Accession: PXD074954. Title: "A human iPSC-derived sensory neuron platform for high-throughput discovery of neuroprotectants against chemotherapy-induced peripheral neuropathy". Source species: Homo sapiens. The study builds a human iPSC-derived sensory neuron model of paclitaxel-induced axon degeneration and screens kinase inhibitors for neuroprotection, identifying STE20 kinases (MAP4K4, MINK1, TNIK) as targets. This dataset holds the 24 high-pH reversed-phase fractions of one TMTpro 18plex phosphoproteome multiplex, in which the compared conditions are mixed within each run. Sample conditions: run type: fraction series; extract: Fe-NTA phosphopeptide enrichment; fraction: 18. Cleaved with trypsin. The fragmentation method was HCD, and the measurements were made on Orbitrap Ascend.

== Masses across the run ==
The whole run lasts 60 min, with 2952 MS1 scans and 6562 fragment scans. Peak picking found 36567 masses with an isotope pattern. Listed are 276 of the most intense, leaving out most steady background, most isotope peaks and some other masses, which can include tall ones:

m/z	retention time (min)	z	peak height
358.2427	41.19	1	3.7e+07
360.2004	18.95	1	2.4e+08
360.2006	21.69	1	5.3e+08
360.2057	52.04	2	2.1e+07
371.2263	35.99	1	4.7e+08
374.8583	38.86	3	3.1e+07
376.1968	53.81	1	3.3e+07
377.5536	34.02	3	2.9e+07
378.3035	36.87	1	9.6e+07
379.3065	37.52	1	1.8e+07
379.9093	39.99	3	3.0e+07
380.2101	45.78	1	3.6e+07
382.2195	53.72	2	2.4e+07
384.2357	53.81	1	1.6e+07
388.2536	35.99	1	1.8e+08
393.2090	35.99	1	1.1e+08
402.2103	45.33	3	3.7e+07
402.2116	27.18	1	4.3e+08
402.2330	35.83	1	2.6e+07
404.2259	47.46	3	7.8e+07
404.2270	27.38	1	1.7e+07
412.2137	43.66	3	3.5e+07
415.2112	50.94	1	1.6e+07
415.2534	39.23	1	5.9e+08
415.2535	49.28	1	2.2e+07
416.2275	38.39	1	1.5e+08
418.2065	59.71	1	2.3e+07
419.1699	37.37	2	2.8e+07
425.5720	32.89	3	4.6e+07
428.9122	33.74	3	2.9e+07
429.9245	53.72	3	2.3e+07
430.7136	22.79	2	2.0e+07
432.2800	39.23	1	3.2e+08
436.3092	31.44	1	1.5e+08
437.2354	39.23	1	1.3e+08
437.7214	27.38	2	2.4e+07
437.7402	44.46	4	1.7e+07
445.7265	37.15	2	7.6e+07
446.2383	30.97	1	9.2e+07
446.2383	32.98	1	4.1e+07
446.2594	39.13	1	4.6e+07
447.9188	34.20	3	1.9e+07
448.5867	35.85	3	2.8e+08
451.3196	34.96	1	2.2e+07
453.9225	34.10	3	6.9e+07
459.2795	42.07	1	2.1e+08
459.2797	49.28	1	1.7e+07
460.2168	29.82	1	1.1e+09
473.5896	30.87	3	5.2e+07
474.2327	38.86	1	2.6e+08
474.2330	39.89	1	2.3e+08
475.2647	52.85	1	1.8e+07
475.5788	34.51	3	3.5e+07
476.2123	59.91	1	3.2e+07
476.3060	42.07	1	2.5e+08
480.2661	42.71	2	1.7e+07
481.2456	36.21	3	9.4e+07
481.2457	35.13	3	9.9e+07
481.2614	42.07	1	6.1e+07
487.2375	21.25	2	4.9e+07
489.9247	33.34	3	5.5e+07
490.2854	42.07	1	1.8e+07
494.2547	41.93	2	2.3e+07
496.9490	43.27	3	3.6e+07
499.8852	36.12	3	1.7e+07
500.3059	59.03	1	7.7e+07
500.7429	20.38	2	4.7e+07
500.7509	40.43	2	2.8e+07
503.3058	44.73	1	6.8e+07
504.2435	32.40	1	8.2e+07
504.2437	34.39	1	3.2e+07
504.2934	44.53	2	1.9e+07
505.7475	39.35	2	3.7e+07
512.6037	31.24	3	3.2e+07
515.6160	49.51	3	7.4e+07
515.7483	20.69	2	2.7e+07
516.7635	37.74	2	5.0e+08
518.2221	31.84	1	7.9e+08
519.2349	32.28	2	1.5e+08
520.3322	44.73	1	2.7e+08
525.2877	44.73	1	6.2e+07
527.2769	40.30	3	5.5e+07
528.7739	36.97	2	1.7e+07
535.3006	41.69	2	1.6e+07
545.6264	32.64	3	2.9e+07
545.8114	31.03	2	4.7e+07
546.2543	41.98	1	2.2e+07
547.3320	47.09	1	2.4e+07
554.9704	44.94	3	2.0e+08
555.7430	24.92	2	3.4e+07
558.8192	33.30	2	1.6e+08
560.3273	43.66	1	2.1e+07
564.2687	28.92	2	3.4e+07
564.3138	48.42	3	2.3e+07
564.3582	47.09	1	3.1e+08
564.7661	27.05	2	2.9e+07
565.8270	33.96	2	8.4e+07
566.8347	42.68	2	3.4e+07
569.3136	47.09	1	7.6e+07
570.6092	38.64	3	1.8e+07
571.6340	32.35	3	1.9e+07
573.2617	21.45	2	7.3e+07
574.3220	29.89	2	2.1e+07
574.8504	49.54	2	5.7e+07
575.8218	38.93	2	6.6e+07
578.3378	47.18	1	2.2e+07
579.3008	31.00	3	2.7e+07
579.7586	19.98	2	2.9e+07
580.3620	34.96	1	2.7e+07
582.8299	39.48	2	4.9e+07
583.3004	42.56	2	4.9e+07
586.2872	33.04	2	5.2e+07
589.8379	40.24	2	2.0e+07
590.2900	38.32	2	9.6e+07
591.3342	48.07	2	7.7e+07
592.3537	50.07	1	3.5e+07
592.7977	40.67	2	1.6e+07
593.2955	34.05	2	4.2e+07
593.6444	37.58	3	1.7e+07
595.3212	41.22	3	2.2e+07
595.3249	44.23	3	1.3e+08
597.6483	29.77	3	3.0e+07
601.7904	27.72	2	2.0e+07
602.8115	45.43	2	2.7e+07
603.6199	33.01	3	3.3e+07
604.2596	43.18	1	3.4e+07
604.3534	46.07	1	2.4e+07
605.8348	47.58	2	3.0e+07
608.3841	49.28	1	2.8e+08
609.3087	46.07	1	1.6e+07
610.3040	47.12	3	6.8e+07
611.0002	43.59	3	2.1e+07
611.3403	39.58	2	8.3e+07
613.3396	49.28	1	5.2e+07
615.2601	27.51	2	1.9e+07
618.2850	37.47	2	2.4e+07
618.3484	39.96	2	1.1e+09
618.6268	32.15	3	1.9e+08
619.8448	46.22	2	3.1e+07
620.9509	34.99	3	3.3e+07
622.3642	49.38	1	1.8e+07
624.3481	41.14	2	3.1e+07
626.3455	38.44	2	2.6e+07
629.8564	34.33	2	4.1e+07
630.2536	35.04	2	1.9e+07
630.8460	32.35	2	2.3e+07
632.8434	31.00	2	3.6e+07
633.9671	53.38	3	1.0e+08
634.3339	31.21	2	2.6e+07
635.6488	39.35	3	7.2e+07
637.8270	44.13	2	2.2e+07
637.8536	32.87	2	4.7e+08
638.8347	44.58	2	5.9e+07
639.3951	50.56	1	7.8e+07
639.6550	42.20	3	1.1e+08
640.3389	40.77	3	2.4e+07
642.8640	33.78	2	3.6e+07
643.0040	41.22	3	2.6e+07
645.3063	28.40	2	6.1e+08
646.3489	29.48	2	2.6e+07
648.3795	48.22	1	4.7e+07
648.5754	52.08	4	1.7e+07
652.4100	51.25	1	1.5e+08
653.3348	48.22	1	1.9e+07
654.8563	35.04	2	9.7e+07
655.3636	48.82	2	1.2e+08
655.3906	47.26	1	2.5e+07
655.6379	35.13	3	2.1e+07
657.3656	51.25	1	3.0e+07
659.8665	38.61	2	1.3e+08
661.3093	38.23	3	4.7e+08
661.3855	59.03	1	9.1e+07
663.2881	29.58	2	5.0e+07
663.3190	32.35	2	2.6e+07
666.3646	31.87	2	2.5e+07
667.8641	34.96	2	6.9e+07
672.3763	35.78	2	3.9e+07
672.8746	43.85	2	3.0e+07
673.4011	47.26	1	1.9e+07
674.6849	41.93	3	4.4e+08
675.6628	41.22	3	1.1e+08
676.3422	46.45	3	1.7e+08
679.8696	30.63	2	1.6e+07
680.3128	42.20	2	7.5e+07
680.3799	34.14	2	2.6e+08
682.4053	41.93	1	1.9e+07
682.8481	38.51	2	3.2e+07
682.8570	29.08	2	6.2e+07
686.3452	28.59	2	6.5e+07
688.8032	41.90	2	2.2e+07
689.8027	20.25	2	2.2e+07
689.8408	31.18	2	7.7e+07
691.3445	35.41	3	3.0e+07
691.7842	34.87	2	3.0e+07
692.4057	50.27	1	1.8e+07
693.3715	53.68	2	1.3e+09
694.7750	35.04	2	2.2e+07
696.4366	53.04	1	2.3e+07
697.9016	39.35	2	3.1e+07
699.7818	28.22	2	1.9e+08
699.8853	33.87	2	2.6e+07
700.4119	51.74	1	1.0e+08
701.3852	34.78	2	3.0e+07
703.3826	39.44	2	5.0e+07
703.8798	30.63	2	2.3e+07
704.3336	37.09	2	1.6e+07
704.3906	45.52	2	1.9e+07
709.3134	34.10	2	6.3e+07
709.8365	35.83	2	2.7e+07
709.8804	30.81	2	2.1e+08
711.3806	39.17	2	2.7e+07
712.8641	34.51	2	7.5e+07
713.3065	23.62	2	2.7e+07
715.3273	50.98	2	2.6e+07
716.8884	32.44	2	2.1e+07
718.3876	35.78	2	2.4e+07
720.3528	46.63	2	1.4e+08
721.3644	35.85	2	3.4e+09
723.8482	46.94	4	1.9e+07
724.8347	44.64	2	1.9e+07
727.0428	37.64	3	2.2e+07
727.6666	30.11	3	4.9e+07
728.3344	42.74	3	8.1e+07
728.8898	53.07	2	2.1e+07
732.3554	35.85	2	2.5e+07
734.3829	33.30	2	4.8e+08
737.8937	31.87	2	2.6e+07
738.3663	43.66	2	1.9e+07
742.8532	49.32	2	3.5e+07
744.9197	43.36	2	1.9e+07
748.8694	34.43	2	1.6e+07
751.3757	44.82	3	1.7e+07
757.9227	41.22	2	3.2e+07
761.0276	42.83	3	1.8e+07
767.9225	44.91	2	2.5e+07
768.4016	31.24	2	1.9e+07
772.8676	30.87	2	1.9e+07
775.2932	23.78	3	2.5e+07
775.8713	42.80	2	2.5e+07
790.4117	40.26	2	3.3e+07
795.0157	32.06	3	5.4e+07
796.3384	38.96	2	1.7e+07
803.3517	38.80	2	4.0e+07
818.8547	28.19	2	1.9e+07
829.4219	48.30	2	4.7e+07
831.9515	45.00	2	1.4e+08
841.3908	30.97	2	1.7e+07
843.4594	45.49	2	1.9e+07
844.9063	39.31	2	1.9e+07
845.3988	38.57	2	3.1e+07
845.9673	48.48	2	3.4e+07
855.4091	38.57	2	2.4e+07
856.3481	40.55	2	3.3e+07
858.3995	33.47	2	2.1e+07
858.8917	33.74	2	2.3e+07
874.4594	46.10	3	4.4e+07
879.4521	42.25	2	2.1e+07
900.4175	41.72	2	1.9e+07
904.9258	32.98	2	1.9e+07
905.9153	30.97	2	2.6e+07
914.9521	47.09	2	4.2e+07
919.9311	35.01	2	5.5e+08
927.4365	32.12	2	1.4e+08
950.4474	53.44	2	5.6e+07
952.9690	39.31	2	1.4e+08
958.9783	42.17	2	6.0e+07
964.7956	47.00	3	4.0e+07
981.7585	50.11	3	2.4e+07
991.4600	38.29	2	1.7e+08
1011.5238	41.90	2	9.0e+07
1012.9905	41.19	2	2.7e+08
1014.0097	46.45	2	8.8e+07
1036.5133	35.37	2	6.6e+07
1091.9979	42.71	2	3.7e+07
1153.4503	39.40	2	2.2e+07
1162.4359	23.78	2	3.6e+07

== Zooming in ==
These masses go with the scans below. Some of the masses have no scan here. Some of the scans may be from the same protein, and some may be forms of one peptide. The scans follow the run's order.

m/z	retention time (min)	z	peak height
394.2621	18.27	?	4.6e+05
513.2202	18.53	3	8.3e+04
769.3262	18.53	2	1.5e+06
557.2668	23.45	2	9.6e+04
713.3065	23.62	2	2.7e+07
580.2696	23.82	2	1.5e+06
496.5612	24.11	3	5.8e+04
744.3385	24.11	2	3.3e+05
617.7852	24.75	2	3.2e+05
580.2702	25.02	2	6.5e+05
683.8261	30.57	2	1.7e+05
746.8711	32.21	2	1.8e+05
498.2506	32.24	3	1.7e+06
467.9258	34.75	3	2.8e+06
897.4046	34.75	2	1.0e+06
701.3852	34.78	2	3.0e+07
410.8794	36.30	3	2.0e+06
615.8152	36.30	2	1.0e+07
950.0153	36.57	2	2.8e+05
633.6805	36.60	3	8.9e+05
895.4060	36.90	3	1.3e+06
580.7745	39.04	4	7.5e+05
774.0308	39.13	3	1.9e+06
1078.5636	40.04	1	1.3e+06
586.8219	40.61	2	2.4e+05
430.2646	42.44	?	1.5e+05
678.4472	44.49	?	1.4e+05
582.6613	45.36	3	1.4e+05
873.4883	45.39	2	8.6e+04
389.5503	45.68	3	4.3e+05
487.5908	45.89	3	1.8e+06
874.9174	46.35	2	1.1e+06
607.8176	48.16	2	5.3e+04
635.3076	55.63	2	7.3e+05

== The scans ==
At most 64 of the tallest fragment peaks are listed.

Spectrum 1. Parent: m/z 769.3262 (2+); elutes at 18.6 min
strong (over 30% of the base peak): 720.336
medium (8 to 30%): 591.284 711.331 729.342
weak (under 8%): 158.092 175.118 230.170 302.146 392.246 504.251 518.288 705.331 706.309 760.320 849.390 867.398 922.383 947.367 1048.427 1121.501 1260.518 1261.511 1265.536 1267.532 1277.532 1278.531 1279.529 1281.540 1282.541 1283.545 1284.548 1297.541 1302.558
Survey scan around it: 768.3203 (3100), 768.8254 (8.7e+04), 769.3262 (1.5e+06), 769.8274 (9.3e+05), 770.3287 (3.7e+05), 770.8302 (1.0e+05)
Matches:
* (+304.21)-SGS(+79.97)SEDSGGASGR (95%)
Peak annotations: 720.336 [parent-H3PO4²⁺], 591.284 [y7], 849.390 [b6-H3PO4], 922.383 [y10], 760.320 [parent-H2O²⁺], 518.288 [b3-H3PO4], 706.309 [y8], 947.367 [b6], 1048.427 [y12-H3PO4], 158.092 [y1-NH3], 392.246 [b1], 302.146 [y3-NH3], 175.118 [y1], 1121.501 [b10-H3PO4], 504.251 [y6]

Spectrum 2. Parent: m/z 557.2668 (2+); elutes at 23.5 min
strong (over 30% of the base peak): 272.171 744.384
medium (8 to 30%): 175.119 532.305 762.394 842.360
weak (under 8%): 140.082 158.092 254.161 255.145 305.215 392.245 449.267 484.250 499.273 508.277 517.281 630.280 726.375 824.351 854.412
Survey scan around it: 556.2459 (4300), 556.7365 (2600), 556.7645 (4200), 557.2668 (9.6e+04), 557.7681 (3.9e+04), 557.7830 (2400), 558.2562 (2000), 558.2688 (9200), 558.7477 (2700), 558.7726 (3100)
Matches:
* (+304.21)-SGT(+79.97)PDPR (99%)
Peak annotations: 272.171 [y2], 744.384 [b5-H3PO4], 532.305 [b3-H3PO4], 842.360 [b5], 175.119 [y1], 508.277 [parent-H3PO4²⁺], 255.145 [y2-NH3], 484.250 [y4], 254.161 [y2-H2O], 824.351 [b5-H2O], 630.280 [b3], 449.267 [b2], 158.092 [y1-NH3], 392.245 [b1], 305.215 [intact tag]

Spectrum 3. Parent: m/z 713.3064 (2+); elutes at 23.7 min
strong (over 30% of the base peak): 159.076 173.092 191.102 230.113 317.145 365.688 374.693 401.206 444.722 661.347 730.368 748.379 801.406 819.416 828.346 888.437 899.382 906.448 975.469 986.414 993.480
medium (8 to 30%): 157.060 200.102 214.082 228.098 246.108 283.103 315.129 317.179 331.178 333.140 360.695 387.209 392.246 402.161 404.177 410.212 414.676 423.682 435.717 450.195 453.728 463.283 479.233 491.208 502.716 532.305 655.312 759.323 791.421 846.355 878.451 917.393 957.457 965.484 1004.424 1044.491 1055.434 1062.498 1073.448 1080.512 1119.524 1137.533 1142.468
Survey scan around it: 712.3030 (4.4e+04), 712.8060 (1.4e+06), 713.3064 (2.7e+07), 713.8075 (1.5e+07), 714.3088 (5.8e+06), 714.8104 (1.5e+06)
Matches:
* (+304.21)-SAS(+79.97)ESASSSGTA (99%)
Peak annotations: 819.416 [b6-H3PO4], 230.113 [y3-H2O], 661.347 [b4-H3PO4], 906.448 [b7-H3PO4], 748.379 [b5-H3PO4], 317.145 [y4-H2O], 828.346 [b5-H2O], 899.382 [b6-H2O], 173.092 [y2-H2O], 159.076 [internal SA], 191.102 [y2], 986.414 [b7-H2O], 993.480 [b8-H3PO4], 246.108 [internal SAS], 404.177 [y5-H2O], 532.305 [b3-H3PO4], 392.246 [b1], 491.208 [y6-H2O], 463.283 [b2], 1080.512 [b9-H3PO4], 917.393 [b6], 1137.533 [b10-H3PO4], 228.098 [internal SAS-H2O], 759.323 [b4], 333.140 [internal SASS], 846.355 [b5], 1073.448 [b8-H2O], 1004.424 [b7]

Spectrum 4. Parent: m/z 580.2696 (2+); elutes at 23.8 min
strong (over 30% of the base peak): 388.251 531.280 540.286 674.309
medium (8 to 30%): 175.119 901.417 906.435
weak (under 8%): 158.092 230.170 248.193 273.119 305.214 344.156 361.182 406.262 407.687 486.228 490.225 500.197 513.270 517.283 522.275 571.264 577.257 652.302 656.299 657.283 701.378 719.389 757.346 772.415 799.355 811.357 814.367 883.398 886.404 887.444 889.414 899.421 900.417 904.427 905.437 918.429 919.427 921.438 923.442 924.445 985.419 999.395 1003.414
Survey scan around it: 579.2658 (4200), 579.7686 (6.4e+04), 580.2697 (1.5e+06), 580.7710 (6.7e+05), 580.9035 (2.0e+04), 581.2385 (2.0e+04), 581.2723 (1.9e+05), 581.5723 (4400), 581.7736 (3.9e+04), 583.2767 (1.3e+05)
Matches:
* (+304.21)-T(+79.97)PSEADR (99%)
Peak annotations: 531.280 [parent-H3PO4²⁺], 674.309 [y6], 175.119 [y1], 361.182 [y3], 571.264 [parent-H2O²⁺], 887.444 [b6-H3PO4], 656.299 [y6-H2O], 701.378 [b4-H3PO4], 158.092 [y1-NH3], 273.119 [y2-NH3], 486.228 [b1], 490.225 [y4], 985.419 [b6], 657.283 [y6-NH3], 772.415 [b5-H3PO4], 500.197 [internal PSEAD], 305.214 [intact tag], 344.156 [y3-NH3], 652.302 [b3-H2O], 799.355 [b4], 577.257 [y5]

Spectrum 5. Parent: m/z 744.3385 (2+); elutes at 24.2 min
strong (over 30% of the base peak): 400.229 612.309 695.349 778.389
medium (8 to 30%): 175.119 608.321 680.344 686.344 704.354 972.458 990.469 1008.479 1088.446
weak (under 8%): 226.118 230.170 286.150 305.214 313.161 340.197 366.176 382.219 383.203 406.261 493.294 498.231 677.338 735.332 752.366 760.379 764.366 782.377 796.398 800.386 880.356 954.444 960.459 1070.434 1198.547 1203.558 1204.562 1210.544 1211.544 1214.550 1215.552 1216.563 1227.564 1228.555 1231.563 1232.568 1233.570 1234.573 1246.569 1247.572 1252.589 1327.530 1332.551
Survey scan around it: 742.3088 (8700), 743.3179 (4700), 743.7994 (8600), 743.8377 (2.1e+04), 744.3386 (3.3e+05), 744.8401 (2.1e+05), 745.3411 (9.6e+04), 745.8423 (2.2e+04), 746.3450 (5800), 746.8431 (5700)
Matches:
* (+304.21)-TSDST(+79.97)PDPQR (85%)
* (+304.21)-TSDS(+79.97)TPDPQR (15%)
Peak annotations for the leading candidate: 400.229 [y3], 695.349 [b4], 778.389 [b5-H3PO4], 612.309 [y5], 608.321 [b3], 175.119 [y1], 990.469 [b7-H3PO4], 1088.446 [b7], 383.203 [y3-NH3], 782.377 [y7-H3PO4], 406.261 [b1], 382.219 [y3-H2O], 735.332 [parent-H2O²⁺], 226.118 [internal PQ], 677.338 [b4-H2O], 1070.434 [b7-H2O], 880.356 [y7], 498.231 [y4-NH3], 493.294 [b2], 286.150 [y2-NH3], 305.214 [intact tag]

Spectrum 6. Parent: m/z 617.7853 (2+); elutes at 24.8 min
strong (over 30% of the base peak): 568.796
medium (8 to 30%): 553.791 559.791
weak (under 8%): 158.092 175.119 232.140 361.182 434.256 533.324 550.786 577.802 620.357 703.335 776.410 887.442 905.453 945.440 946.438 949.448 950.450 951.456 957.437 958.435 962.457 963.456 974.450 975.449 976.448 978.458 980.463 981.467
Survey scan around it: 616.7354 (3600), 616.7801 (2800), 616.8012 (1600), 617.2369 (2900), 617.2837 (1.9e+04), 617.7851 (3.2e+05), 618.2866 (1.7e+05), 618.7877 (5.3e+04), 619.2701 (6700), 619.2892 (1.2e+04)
Matches:
* (+304.21)-EVSS(+79.97)SEGR (55%)
* (+304.21)-EVSSS(+79.97)EGR (40%)
Peak annotations for the leading candidate: 568.796 [parent-H3PO4²⁺], 232.140 [y2], 620.357 [b3], 434.256 [b1], 361.182 [y3], 905.453 [b6-H3PO4], 175.119 [y1], 776.410 [b5-H3PO4], 533.324 [b2], 703.335 [y7-H3PO4], 158.092 [y1-NH3]

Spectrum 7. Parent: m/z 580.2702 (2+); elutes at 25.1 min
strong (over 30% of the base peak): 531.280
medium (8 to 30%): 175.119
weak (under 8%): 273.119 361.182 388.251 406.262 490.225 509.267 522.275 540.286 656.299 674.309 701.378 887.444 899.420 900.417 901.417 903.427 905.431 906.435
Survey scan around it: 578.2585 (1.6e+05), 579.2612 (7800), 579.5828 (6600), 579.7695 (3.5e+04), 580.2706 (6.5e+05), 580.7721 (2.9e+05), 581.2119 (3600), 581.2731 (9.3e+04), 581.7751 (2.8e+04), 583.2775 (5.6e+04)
The same precursor as scan 4. A modification may sit on another residue here, which would move the fragments between the two sites. Shared peaks include that scan's y1, y3 and y4.
Matches:
* (+304.21)-TPS(+79.97)EADR (55%)
* (+304.21)-T(+79.97)PSEADR (40%)
Peak annotations for the leading candidate: 531.280 [parent-H3PO4²⁺], 175.119 [y1], 406.262 [b1], 656.299 [y6-H3PO4], 887.444 [b6-H3PO4], 361.182 [y3], 701.378 [b4-H3PO4], 273.119 [y2-NH3], 490.225 [y4]

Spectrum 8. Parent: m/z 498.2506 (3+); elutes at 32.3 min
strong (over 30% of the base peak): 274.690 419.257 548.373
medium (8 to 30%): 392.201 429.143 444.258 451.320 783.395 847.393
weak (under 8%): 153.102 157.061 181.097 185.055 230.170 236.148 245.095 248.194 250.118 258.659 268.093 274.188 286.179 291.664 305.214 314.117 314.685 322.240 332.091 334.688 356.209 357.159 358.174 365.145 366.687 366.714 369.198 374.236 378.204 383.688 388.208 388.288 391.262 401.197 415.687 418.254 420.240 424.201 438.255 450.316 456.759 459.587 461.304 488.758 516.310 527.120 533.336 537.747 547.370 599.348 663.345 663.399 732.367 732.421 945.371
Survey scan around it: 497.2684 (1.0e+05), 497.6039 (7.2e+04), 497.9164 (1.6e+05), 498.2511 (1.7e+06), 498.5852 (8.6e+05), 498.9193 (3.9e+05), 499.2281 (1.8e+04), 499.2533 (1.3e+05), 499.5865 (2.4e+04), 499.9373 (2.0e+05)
Matches:
* (+304.21)-NPM(+15.99)S(+79.97)DPK(+304.21) (99%)
Peak annotations: 419.257 [b1], 548.373 [y2], 274.690 [y2²⁺], 451.320 [y1], 847.393 [b5-H3PO4], 391.262 [a1], 488.758 [y6-H3PO4²⁺], 305.214 [intact tag], 245.095 [internal PM(+15.99)], 732.421 [y4-H3PO4], 663.345 [b3], 516.310 [b2], 366.714 [y4-H3PO4²⁺], 527.120 [internal PM(+15.99)S(+79.97)D], 599.348 [b3-CH4SO], 945.371 [b5], 663.399 [y3], 537.747 [y6²⁺], 732.367 [b4-H3PO4]

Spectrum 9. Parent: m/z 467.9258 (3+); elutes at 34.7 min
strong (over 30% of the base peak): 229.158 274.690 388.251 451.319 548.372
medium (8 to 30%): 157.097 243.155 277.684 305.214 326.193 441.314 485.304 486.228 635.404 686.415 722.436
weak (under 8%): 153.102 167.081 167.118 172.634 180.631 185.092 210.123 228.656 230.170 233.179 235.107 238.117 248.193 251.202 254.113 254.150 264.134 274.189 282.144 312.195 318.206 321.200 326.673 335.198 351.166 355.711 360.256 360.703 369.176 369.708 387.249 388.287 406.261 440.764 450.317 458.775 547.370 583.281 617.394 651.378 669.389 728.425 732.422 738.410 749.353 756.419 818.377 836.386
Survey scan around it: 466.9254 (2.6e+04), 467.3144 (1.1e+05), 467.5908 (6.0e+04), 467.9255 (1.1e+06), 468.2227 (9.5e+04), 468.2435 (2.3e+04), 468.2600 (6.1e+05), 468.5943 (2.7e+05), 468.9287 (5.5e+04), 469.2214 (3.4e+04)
Matches:
* (+304.21)-T(+79.97)PPSSPK(+304.21) (99%)
Peak annotations: 548.372 [y2], 274.690 [y2²⁺], 451.319 [y1], 485.304 [b2-H3PO4], 486.228 [b1], 157.097 [internal PS-CO], 635.404 [y3], 305.214 [intact tag], 722.436 [y4], 318.206 [y3²⁺], 583.281 [b2], 836.386 [b5-H2O], 749.353 [b4-H2O], 617.394 [y3-H2O], 167.081 [internal PS-H2O], 264.134 [internal PPS-H2O], 756.419 [b5-H3PO4], 185.092 [internal PS], 669.389 [b4-H3PO4], 458.775 [y6²⁺], 369.176 [internal PPSS], 282.144 [internal PPS]

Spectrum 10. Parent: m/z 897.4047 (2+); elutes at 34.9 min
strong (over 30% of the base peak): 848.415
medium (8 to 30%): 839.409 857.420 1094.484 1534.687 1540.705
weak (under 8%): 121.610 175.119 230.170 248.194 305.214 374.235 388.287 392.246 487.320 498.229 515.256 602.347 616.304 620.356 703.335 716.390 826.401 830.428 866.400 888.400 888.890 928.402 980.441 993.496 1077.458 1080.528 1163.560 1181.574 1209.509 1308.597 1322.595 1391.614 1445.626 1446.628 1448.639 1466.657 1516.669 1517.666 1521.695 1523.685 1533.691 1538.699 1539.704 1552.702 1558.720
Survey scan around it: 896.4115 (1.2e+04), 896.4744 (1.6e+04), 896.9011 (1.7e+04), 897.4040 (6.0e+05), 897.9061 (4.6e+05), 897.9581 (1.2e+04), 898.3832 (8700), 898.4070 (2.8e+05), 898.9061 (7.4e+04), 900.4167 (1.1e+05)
Matches:
* (+304.21)-S(+79.97)LDNNYSTPNER (99%)
Peak annotations: 848.415 [parent-H3PO4²⁺], 1094.484 [y9], 515.256 [y4], 175.119 [y1], 602.347 [b3-H3PO4], 498.229 [y4-NH3], 1322.595 [y11], 305.214 [intact tag], 1209.509 [y10], 866.400 [y7], 703.335 [y6], 1181.574 [b8-H3PO4], 980.441 [y8], 993.496 [b6-H3PO4], 487.320 [b2-H3PO4], 616.304 [y5], 888.400 [parent-H2O²⁺], 1077.458 [y9-NH3], 716.390 [b4-H3PO4], 1080.528 [b7-H3PO4], 830.428 [b5-H3PO4], 888.890 [parent-NH3²⁺], 928.402 [b5]

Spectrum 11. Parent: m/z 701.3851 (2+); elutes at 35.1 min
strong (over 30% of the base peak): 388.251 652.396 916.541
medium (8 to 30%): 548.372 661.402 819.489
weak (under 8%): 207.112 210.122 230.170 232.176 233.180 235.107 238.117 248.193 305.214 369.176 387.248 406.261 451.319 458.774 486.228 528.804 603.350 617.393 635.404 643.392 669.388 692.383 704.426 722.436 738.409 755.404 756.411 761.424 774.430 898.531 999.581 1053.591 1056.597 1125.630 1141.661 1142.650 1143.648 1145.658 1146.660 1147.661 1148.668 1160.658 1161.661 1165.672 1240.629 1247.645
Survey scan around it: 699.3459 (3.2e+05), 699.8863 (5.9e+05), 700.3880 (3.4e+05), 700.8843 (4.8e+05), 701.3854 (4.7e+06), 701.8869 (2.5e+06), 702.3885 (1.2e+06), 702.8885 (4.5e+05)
The same neutral mass as scan 9, in a different charge state and at about the same time. The peaks in common include scan 9's b1, y1, y2, y3, y4 and y6²⁺.
Matches:
* (+304.21)-T(+79.97)PPSSPK(+304.21) (99%)
Peak annotations: 916.541 [y6], 652.396 [parent-H3PO4²⁺], 548.372 [y2], 819.489 [y5], 458.774 [y6²⁺], 635.404 [y3], 722.436 [y4], 898.531 [y6-H2O], 486.228 [b1], 305.214 [intact tag], 451.319 [y1], 692.383 [parent-H2O²⁺], 369.176 [internal PPSS], 617.393 [y3-H2O], 704.426 [y4-H2O], 669.388 [b4-H3PO4]

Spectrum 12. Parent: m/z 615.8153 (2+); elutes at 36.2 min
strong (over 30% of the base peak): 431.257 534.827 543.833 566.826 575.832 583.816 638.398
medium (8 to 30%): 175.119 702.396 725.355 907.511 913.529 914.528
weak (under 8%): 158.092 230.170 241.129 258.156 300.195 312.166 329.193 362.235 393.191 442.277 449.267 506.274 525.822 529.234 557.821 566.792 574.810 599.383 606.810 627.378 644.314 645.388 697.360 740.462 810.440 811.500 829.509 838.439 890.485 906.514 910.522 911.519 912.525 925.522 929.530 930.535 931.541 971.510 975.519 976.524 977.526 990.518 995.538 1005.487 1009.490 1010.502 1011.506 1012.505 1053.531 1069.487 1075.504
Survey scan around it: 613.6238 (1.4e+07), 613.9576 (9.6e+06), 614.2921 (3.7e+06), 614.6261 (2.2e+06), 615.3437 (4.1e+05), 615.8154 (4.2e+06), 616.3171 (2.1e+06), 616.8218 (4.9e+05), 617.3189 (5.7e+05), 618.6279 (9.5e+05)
Matches:
* (+304.21)-GS(+79.97)PVLAM(+15.99)R (99%)
Peak annotations: 583.816 [parent-CH4SO²⁺], 566.826 [parent-H3PO4²⁺], 431.257 [b2-H3PO4], 638.398 [y6-CH4SO], 702.396 [y6], 175.119 [y1], 725.355 [b4], 329.193 [y3-CH4SO], 442.277 [y4-CH4SO], 606.810 [parent-H2O²⁺], 627.378 [b4-H3PO4], 838.439 [b5], 697.360 [a4], 740.462 [b5-H3PO4], 506.274 [y4], 811.500 [b6-H3PO4], 393.191 [y3], 158.092 [y1-NH3], 362.235 [b1], 258.156 [y2-CH4SO], 529.234 [b2], 810.440 [a5]

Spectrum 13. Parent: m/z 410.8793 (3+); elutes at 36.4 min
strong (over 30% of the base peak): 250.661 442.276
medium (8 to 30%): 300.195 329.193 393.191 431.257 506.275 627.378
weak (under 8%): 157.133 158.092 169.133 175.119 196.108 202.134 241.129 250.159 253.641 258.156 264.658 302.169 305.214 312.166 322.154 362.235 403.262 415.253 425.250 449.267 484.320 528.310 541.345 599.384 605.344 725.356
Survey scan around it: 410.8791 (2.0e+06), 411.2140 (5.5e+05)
The same neutral mass as scan 12, in a different charge state and at about the same time. The peaks in common include scan 12's b1, b4, y1, y3 and y4.
Matches:
* (+304.21)-GS(+79.97)PVLAM(+15.99)R (99%)
Peak annotations: 442.276 [y4-CH4SO], 329.193 [y3-CH4SO], 506.275 [y4], 393.191 [y3], 431.257 [b2-H3PO4], 627.378 [b4-H3PO4], 528.310 [b3-H3PO4], 175.119 [y1], 541.345 [y5-CH4SO], 158.092 [y1-NH3], 322.154 [y2], 258.156 [y2-CH4SO], 305.214 [intact tag], 362.235 [b1], 605.344 [y5], 725.356 [b4], 253.641 [y4²⁺]

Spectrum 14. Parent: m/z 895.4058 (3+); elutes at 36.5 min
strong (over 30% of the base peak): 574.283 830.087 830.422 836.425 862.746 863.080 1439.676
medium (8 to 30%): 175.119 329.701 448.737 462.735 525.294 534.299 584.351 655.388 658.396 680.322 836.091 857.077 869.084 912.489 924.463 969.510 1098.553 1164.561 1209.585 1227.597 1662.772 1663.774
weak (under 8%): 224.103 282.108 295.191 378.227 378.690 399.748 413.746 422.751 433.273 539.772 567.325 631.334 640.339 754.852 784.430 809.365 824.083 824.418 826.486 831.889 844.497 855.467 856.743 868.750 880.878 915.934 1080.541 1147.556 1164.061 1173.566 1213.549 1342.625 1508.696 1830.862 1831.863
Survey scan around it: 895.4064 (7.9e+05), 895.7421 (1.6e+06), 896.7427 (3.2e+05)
Matches:
* (+304.21)-QRS(+79.97)PAPGS(+79.97)PDEEGGAEAPAAGIR (99%)
Peak annotations: 863.080 [parent-H3PO4³⁺ 13C], 862.746 [parent-H3PO4³⁺], 1439.676 [y15], 574.283 [b8-H3PO4²⁺], 969.510 [y11], 1227.597 [y13], 462.735 [b5²⁺], 658.396 [b3-H3PO4], 655.388 [y7], 1663.774 [y18-H3PO4 13C], 584.351 [y6], 1662.772 [y18-H3PO4], 1098.553 [y12], 924.463 [b5], 175.119 [y1], 1209.585 [y13-H2O], 329.701 [b3-H3PO4²⁺], 680.322 [b10-H3PO4²⁺], 912.489 [y10], 378.690 [b3²⁺], 784.430 [y8], 1831.863 [y20-H3PO4 13C], 831.889 [y18-H3PO4²⁺], 1830.862 [y20-H3PO4], 855.467 [y9], 413.746 [b5-H3PO4²⁺], 539.772 [b7²⁺], 433.273 [b1], 809.365 [b12-H3PO4²⁺], 295.191 [b2²⁺], 1147.556 [b8-H3PO4], 1080.541 [y12-H2O], 1342.625 [y14], 880.878 [y18²⁺], 826.486 [b5-H3PO4], 754.852 [y16-H3PO4²⁺], 1508.696 [y16-H3PO4], 567.325 [y6-NH3], 378.227 [b4-H3PO4²⁺], 915.934 [y20-H3PO4²⁺]

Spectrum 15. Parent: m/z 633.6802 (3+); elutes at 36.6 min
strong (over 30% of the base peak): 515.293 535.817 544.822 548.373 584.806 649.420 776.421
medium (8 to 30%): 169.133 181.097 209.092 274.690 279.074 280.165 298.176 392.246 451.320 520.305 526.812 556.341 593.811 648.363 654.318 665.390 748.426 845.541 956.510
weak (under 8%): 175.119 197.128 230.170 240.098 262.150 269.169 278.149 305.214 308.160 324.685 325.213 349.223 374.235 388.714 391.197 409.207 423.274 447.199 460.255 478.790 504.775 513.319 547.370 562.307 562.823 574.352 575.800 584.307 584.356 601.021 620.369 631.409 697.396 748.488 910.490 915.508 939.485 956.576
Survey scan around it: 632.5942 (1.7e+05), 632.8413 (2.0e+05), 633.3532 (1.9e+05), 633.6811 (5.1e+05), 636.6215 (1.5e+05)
Matches:
* (+304.21)-SQQQPT(+79.97)PVTPK(+304.21) (99%)
Peak annotations: 548.373 [y2], 776.421 [b4], 649.420 [y3], 648.363 [b3], 956.510 [b6-H3PO4], 451.320 [y1], 845.541 [y5], 520.305 [b2], 748.426 [a4], 298.176 [internal PVT], 280.165 [internal PVT-H2O], 274.690 [y2²⁺], 392.246 [b1], 325.213 [y3²⁺], 513.319 [y7-H3PO4²⁺], 748.488 [y4], 305.214 [intact tag], 423.274 [y5²⁺], 620.369 [a3], 601.021 [parent-H3PO4³⁺], 562.307 [y7²⁺], 504.775 [y6-H2O²⁺], 631.409 [y3-H2O]

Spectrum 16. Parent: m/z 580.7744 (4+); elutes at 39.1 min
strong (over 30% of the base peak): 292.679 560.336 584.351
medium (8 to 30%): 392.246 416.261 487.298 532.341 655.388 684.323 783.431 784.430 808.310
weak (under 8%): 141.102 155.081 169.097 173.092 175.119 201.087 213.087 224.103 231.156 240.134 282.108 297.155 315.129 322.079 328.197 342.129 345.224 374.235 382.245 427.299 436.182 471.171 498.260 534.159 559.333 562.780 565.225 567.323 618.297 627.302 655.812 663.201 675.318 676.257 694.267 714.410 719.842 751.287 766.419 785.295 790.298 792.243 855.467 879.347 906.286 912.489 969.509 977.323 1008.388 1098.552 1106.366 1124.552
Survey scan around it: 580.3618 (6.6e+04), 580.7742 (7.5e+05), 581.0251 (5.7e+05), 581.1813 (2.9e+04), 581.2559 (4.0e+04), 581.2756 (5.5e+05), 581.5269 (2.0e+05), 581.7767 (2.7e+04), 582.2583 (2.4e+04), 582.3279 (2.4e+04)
Compared with scan 14, this peptide measures about 364.13 Da lighter. Recurring here: that scan's y1, y6, y7, y8, y9, y10, y11 and y12. Moved by the same mass: that scan's b5 to 560.336 (b3 here).
Matches:
* (+304.21)-SPAPGS(+79.97)PDEEGGAEAPAAGIR (99%)
Peak annotations: 584.351 [y6], 560.336 [b3], 292.679 [y6²⁺], 392.246 [b1], 655.388 [y7], 487.298 [y5], 784.430 [y8], 416.261 [y4], 532.341 [a3], 783.431 [b6-H3PO4], 141.102 [internal PA-CO], 175.119 [y1], 201.087 [internal AE], 345.224 [y3], 328.197 [y7²⁺], 169.097 [internal PA], 534.159 [internal PGS(+79.97)PD], 969.509 [y11], 322.079 [internal PGS(+79.97)], 663.201 [internal PGS(+79.97)PDE], 342.129 [internal PDE], 567.323 [y6-NH3], 714.410 [b5], 471.171 [internal PDEE], 240.134 [internal APA], 173.092 [internal AE-CO], 855.467 [y9], 213.087 [internal PD], 297.155 [internal PAAG], 912.489 [y10], 155.081 [internal PG], 315.129 [internal EGGA], 1098.552 [y12], 766.419 [y8-H2O], 1124.552 [b9-H3PO4]

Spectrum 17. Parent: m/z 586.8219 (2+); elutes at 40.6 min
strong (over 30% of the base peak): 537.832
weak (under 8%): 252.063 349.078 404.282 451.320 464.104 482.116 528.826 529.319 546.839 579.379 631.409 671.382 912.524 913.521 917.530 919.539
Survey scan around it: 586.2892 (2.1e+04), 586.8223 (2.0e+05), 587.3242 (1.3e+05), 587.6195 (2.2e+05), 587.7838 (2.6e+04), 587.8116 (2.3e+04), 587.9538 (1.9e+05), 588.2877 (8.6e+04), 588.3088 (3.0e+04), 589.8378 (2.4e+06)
Matches: none found

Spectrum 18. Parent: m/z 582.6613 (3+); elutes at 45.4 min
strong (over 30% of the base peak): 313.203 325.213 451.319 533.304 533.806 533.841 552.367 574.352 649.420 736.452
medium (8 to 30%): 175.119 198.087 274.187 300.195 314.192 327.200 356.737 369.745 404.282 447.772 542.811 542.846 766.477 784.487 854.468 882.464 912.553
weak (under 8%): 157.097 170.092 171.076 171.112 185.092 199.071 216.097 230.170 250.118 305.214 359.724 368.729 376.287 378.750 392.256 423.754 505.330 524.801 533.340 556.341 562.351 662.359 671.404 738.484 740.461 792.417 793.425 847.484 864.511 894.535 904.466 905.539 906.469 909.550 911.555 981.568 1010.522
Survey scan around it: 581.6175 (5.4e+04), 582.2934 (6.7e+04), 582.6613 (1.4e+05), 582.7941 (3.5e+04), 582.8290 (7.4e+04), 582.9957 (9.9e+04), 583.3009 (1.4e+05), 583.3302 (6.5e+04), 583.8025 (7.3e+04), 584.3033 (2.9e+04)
Matches:
* (+304.21)-VTS(+79.97)PLQSPTK(+304.21) (99%)
Peak annotations: 649.420 [y3], 736.452 [y4], 574.352 [b3-H3PO4], 451.319 [y1], 325.213 [y3²⁺], 552.367 [y2], 882.464 [b5], 404.282 [b1], 784.487 [b5-H3PO4], 912.553 [b6-H3PO4], 854.468 [a5], 305.214 [intact tag], 423.754 [y5-H2O²⁺], 368.729 [y4²⁺], 1010.522 [b6], 847.484 [y5-NH3], 505.330 [b2], 376.287 [a1], 671.404 [b4-H3PO4], 359.724 [y4-H2O²⁺], 864.511 [y5]

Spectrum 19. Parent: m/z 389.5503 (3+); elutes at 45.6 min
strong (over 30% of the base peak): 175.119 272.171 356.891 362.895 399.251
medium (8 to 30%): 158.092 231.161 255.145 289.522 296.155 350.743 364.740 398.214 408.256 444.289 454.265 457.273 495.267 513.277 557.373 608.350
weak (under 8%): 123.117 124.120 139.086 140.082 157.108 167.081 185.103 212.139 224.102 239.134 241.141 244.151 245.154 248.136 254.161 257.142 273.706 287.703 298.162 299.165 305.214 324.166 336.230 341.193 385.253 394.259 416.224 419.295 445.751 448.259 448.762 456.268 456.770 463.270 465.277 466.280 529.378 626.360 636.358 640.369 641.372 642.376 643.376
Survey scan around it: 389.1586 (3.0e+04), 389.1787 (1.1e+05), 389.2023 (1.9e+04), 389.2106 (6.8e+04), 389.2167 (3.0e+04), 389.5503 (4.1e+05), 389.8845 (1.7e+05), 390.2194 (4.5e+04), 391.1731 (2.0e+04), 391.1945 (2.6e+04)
Matches:
* (+304.21)-RLPGS(+79.97)PR (99%)
Peak annotations: 272.171 [y2], 175.119 [y1], 399.251 [b5-H3PO4²⁺], 356.891 [parent-H3PO4³⁺], 495.267 [y5-H3PO4], 231.161 [b1²⁺], 557.373 [b2-NH3], 364.740 [b4²⁺], 255.145 [y2-NH3], 398.214 [y4-H3PO4], 608.350 [y6-H3PO4], 158.092 [y1-NH3], 254.161 [y2-H2O], 336.230 [b3²⁺], 248.136 [y5-H3PO4²⁺], 305.214 [intact tag], 157.108 [y1-H2O], 287.703 [b2²⁺], 341.193 [y3-H3PO4]

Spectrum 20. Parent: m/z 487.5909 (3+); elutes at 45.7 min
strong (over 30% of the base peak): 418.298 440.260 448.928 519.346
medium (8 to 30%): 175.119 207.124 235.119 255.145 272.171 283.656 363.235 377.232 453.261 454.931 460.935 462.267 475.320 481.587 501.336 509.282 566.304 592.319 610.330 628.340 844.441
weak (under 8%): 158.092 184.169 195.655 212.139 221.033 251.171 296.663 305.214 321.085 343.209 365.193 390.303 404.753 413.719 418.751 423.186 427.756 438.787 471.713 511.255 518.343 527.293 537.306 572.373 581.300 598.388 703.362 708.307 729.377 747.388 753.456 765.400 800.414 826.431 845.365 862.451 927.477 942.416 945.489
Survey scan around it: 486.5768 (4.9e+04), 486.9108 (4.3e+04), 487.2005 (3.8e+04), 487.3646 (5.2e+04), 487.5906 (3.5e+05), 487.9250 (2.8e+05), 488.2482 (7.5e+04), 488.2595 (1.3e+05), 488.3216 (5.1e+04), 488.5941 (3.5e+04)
Matches:
* (+304.21)-ITPHT(+79.97)SPAPR (65%)
* (+304.21)-ITPHTS(+79.97)PAPR (35%)
Peak annotations for the leading candidate: 440.260 [y4], 519.346 [b2], 418.298 [b1], 272.171 [y2], 501.336 [b2-H2O], 610.330 [y6-H3PO4], 377.232 [b4²⁺], 255.145 [y2-NH3], 454.931 [parent-H3PO4³⁺], 509.282 [y5-H2O], 462.267 [b6-H3PO4²⁺], 175.119 [y1], 235.119 [internal PH], 481.587 [parent-H2O³⁺], 844.441 [y8-H3PO4], 207.124 [internal PH-CO], 747.388 [y7-H3PO4], 527.293 [y5], 390.303 [a1], 511.255 [b6²⁺], 942.416 [y8], 753.456 [b4], 945.489 [y9-H3PO4], 708.307 [y6], 343.209 [y3], 305.214 [intact tag], 845.365 [y7], 598.388 [b3-H2O], 418.751 [b5-H3PO4²⁺], 471.713 [y8²⁺], 158.092 [y1-NH3], 423.186 [y7²⁺]

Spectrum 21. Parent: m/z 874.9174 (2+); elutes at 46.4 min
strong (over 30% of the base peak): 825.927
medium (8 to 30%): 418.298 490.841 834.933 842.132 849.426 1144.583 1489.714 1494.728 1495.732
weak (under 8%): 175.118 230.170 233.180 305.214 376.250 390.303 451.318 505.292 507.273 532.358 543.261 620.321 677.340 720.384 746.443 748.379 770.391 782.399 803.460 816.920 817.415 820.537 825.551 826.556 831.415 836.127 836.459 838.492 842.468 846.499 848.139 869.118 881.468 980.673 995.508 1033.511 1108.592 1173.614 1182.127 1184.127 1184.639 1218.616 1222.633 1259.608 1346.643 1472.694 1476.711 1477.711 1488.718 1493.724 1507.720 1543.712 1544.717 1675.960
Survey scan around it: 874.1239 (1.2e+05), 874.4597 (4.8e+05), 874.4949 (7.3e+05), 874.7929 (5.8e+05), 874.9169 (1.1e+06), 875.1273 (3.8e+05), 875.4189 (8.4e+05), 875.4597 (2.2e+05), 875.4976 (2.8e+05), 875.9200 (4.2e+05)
Matches:
* (+304.21)-SDFQVNLNNAS(+79.97)R (99%)
Peak annotations: 825.927 [parent-H3PO4²⁺], 1144.583 [y10-H3PO4], 305.214 [intact tag], 507.273 [b2], 782.399 [b4], 175.118 [y1], 881.468 [b5], 995.508 [b6], 1222.633 [b8], 543.261 [y5-H3PO4], 770.391 [y7-H3PO4], 1259.608 [y11-H3PO4], 1108.592 [b7]

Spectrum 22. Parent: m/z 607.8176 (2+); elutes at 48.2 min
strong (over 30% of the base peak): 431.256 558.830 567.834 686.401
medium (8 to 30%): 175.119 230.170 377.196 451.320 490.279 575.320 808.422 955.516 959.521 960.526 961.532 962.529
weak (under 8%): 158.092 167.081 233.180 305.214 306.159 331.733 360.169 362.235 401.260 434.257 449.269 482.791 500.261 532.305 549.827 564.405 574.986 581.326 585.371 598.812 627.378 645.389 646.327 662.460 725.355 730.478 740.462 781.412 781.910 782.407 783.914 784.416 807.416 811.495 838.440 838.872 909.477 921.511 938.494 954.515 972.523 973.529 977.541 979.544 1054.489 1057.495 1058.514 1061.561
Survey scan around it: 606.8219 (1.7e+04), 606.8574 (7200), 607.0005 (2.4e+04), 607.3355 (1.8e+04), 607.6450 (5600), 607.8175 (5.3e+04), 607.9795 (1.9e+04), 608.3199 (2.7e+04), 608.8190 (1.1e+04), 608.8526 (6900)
Compared with scan 12, the neutral mass is about 16.00 Da lighter. Shared peaks include scan 12's b1, b4, b5 and y1. Moved by the same mass: scan 12's y3 to 377.196, y4 to 490.279, y6 to 686.401.
Matches:
* (+304.21)-GS(+79.97)PVLAMR (99%)
Peak annotations: 558.830 [parent-H3PO4²⁺], 686.401 [y6], 431.256 [b2-H3PO4], 175.119 [y1], 377.196 [y3], 490.279 [y4], 627.378 [b4-H3PO4], 598.812 [parent-H2O²⁺], 305.214 [intact tag], 725.355 [b4], 811.495 [b6-H3PO4], 362.235 [b1], 360.169 [y3-NH3], 838.440 [b5], 740.462 [b5-H3PO4], 306.159 [y2], 158.092 [y1-NH3], 909.477 [b6]

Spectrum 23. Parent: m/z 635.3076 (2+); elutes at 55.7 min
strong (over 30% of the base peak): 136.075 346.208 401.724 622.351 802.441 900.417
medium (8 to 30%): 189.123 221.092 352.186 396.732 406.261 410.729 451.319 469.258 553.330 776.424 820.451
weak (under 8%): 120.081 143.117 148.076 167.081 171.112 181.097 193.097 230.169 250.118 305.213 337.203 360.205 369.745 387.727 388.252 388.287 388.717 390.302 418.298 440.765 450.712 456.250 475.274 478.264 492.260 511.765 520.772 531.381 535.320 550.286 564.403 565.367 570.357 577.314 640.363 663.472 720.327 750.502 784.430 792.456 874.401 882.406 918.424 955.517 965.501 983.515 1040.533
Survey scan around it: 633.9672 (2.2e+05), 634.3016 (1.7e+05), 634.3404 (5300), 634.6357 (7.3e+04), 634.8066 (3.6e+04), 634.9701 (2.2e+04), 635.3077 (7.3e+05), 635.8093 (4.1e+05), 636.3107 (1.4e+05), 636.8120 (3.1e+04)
Matches:
* (+304.21)-TFS(+79.97)PTYGL (99%)
Peak annotations: 136.075 [imm Y], 622.351 [b3-H3PO4], 900.417 [b5-H2O], 820.451 [b5-H3PO4], 553.330 [b2], 406.261 [b1], 189.123 [y2], 221.092 [internal YG], 352.186 [y3], 305.213 [intact tag], 120.081 [imm F], 1040.533 [b7-H3PO4], 193.097 [internal YG-CO], 983.515 [b6-H3PO4], 535.320 [b2-H2O], 720.327 [b3], 171.112 [y2-H2O], 918.424 [b5], 550.286 [y5]

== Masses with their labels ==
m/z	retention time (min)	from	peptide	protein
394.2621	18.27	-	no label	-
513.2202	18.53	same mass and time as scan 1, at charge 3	(+304.21)-SGS(+79.97)SEDSGGASGR	SPEG
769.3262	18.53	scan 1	(+304.21)-SGS(+79.97)SEDSGGASGR	SPEG
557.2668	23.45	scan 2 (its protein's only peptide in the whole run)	(+304.21)-SGT(+79.97)PDPR	UVSSA (rests on one peptide)
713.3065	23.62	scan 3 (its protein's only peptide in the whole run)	(+304.21)-SAS(+79.97)ESASSSGTA	REEP1 (rests on one peptide)
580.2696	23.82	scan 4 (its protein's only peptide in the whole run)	(+304.21)-T(+79.97)PSEADR	NUMB (rests on one peptide)
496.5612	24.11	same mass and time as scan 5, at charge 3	(+304.21)-TSDST(+79.97)PDPQR (site uncertain)	NUP98
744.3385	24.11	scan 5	(+304.21)-TSDST(+79.97)PDPQR (site uncertain)	NUP98
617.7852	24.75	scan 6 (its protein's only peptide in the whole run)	(+304.21)-EVSS(+79.97)SEGR (site uncertain)	RAP2A (rests on one peptide)
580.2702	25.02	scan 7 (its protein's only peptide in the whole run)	(+304.21)-TPS(+79.97)EADR (site uncertain)	NUMB (rests on one peptide)
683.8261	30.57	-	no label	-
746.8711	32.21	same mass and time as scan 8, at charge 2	(+304.21)-NPM(+15.99)S(+79.97)DPK(+304.21)	NUP98
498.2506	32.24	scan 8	(+304.21)-NPM(+15.99)S(+79.97)DPK(+304.21)	NUP98
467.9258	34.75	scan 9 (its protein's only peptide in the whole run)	(+304.21)-T(+79.97)PPSSPK(+304.21)	AAK1 (or a close relative) (rests on one peptide)
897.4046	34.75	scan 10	(+304.21)-S(+79.97)LDNNYSTPNER	CTNND1
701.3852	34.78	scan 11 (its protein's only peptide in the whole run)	(+304.21)-T(+79.97)PPSSPK(+304.21)	AAK1 (or a close relative) (rests on one peptide)
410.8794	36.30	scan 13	(+304.21)-GS(+79.97)PVLAM(+15.99)R	SPEG
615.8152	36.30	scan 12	(+304.21)-GS(+79.97)PVLAM(+15.99)R	SPEG
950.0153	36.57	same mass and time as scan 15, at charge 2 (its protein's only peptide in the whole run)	(+304.21)-SQQQPT(+79.97)PVTPK(+304.21)	KAT7 (rests on one peptide)
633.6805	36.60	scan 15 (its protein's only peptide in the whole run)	(+304.21)-SQQQPT(+79.97)PVTPK(+304.21)	KAT7 (rests on one peptide)
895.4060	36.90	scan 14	(+304.21)-QRS(+79.97)PAPGS(+79.97)PDEEGGAEAPAAGIR	SYNM
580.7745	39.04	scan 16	(+304.21)-SPAPGS(+79.97)PDEEGGAEAPAAGIR	SYNM
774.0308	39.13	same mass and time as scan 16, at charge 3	(+304.21)-SPAPGS(+79.97)PDEEGGAEAPAAGIR	SYNM
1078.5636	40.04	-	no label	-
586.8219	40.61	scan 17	no label	-
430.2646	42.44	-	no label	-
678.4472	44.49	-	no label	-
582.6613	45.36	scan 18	(+304.21)-VTS(+79.97)PLQSPTK(+304.21)	PLEKHA7
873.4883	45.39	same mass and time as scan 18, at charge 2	(+304.21)-VTS(+79.97)PLQSPTK(+304.21)	PLEKHA7
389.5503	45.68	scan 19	(+304.21)-RLPGS(+79.97)PR	SPEG
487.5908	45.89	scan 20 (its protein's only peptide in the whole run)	(+304.21)-ITPHT(+79.97)SPAPR (site uncertain)	PAN3 (rests on one peptide)
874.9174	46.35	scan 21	(+304.21)-SDFQVNLNNAS(+79.97)R	CTNND1
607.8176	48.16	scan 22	(+304.21)-GS(+79.97)PVLAMR	SPEG
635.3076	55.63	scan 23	(+304.21)-TFS(+79.97)PTYGL	SYNM

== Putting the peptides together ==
- Scans 1, 12, 13, 19 and 22: 3 peptides of Striated muscle preferentially expressed protein kinase (SPEG, Q15772). These scans cover residues 207-213, 2447-2454 and 2471-2483 of its 3267 residues.
- Scans 5 and 8: 2 peptides of Nuclear pore complex protein Nup98-Nup96 (NUP98, P52948). These scans cover residues 521-527 and 1768-1777 of its 1817 residues.
- Scans 10 and 21: 2 peptides of Catenin delta-1 (CTNND1, O60716). These scans cover residues 847-858 and 899-910 of its 968 residues.
- Scans 14, 16 and 23: 3 peptides of Synemin (SYNM, O15061). These scans cover residues 427-434 and 1042-1064 of its 1565 residues.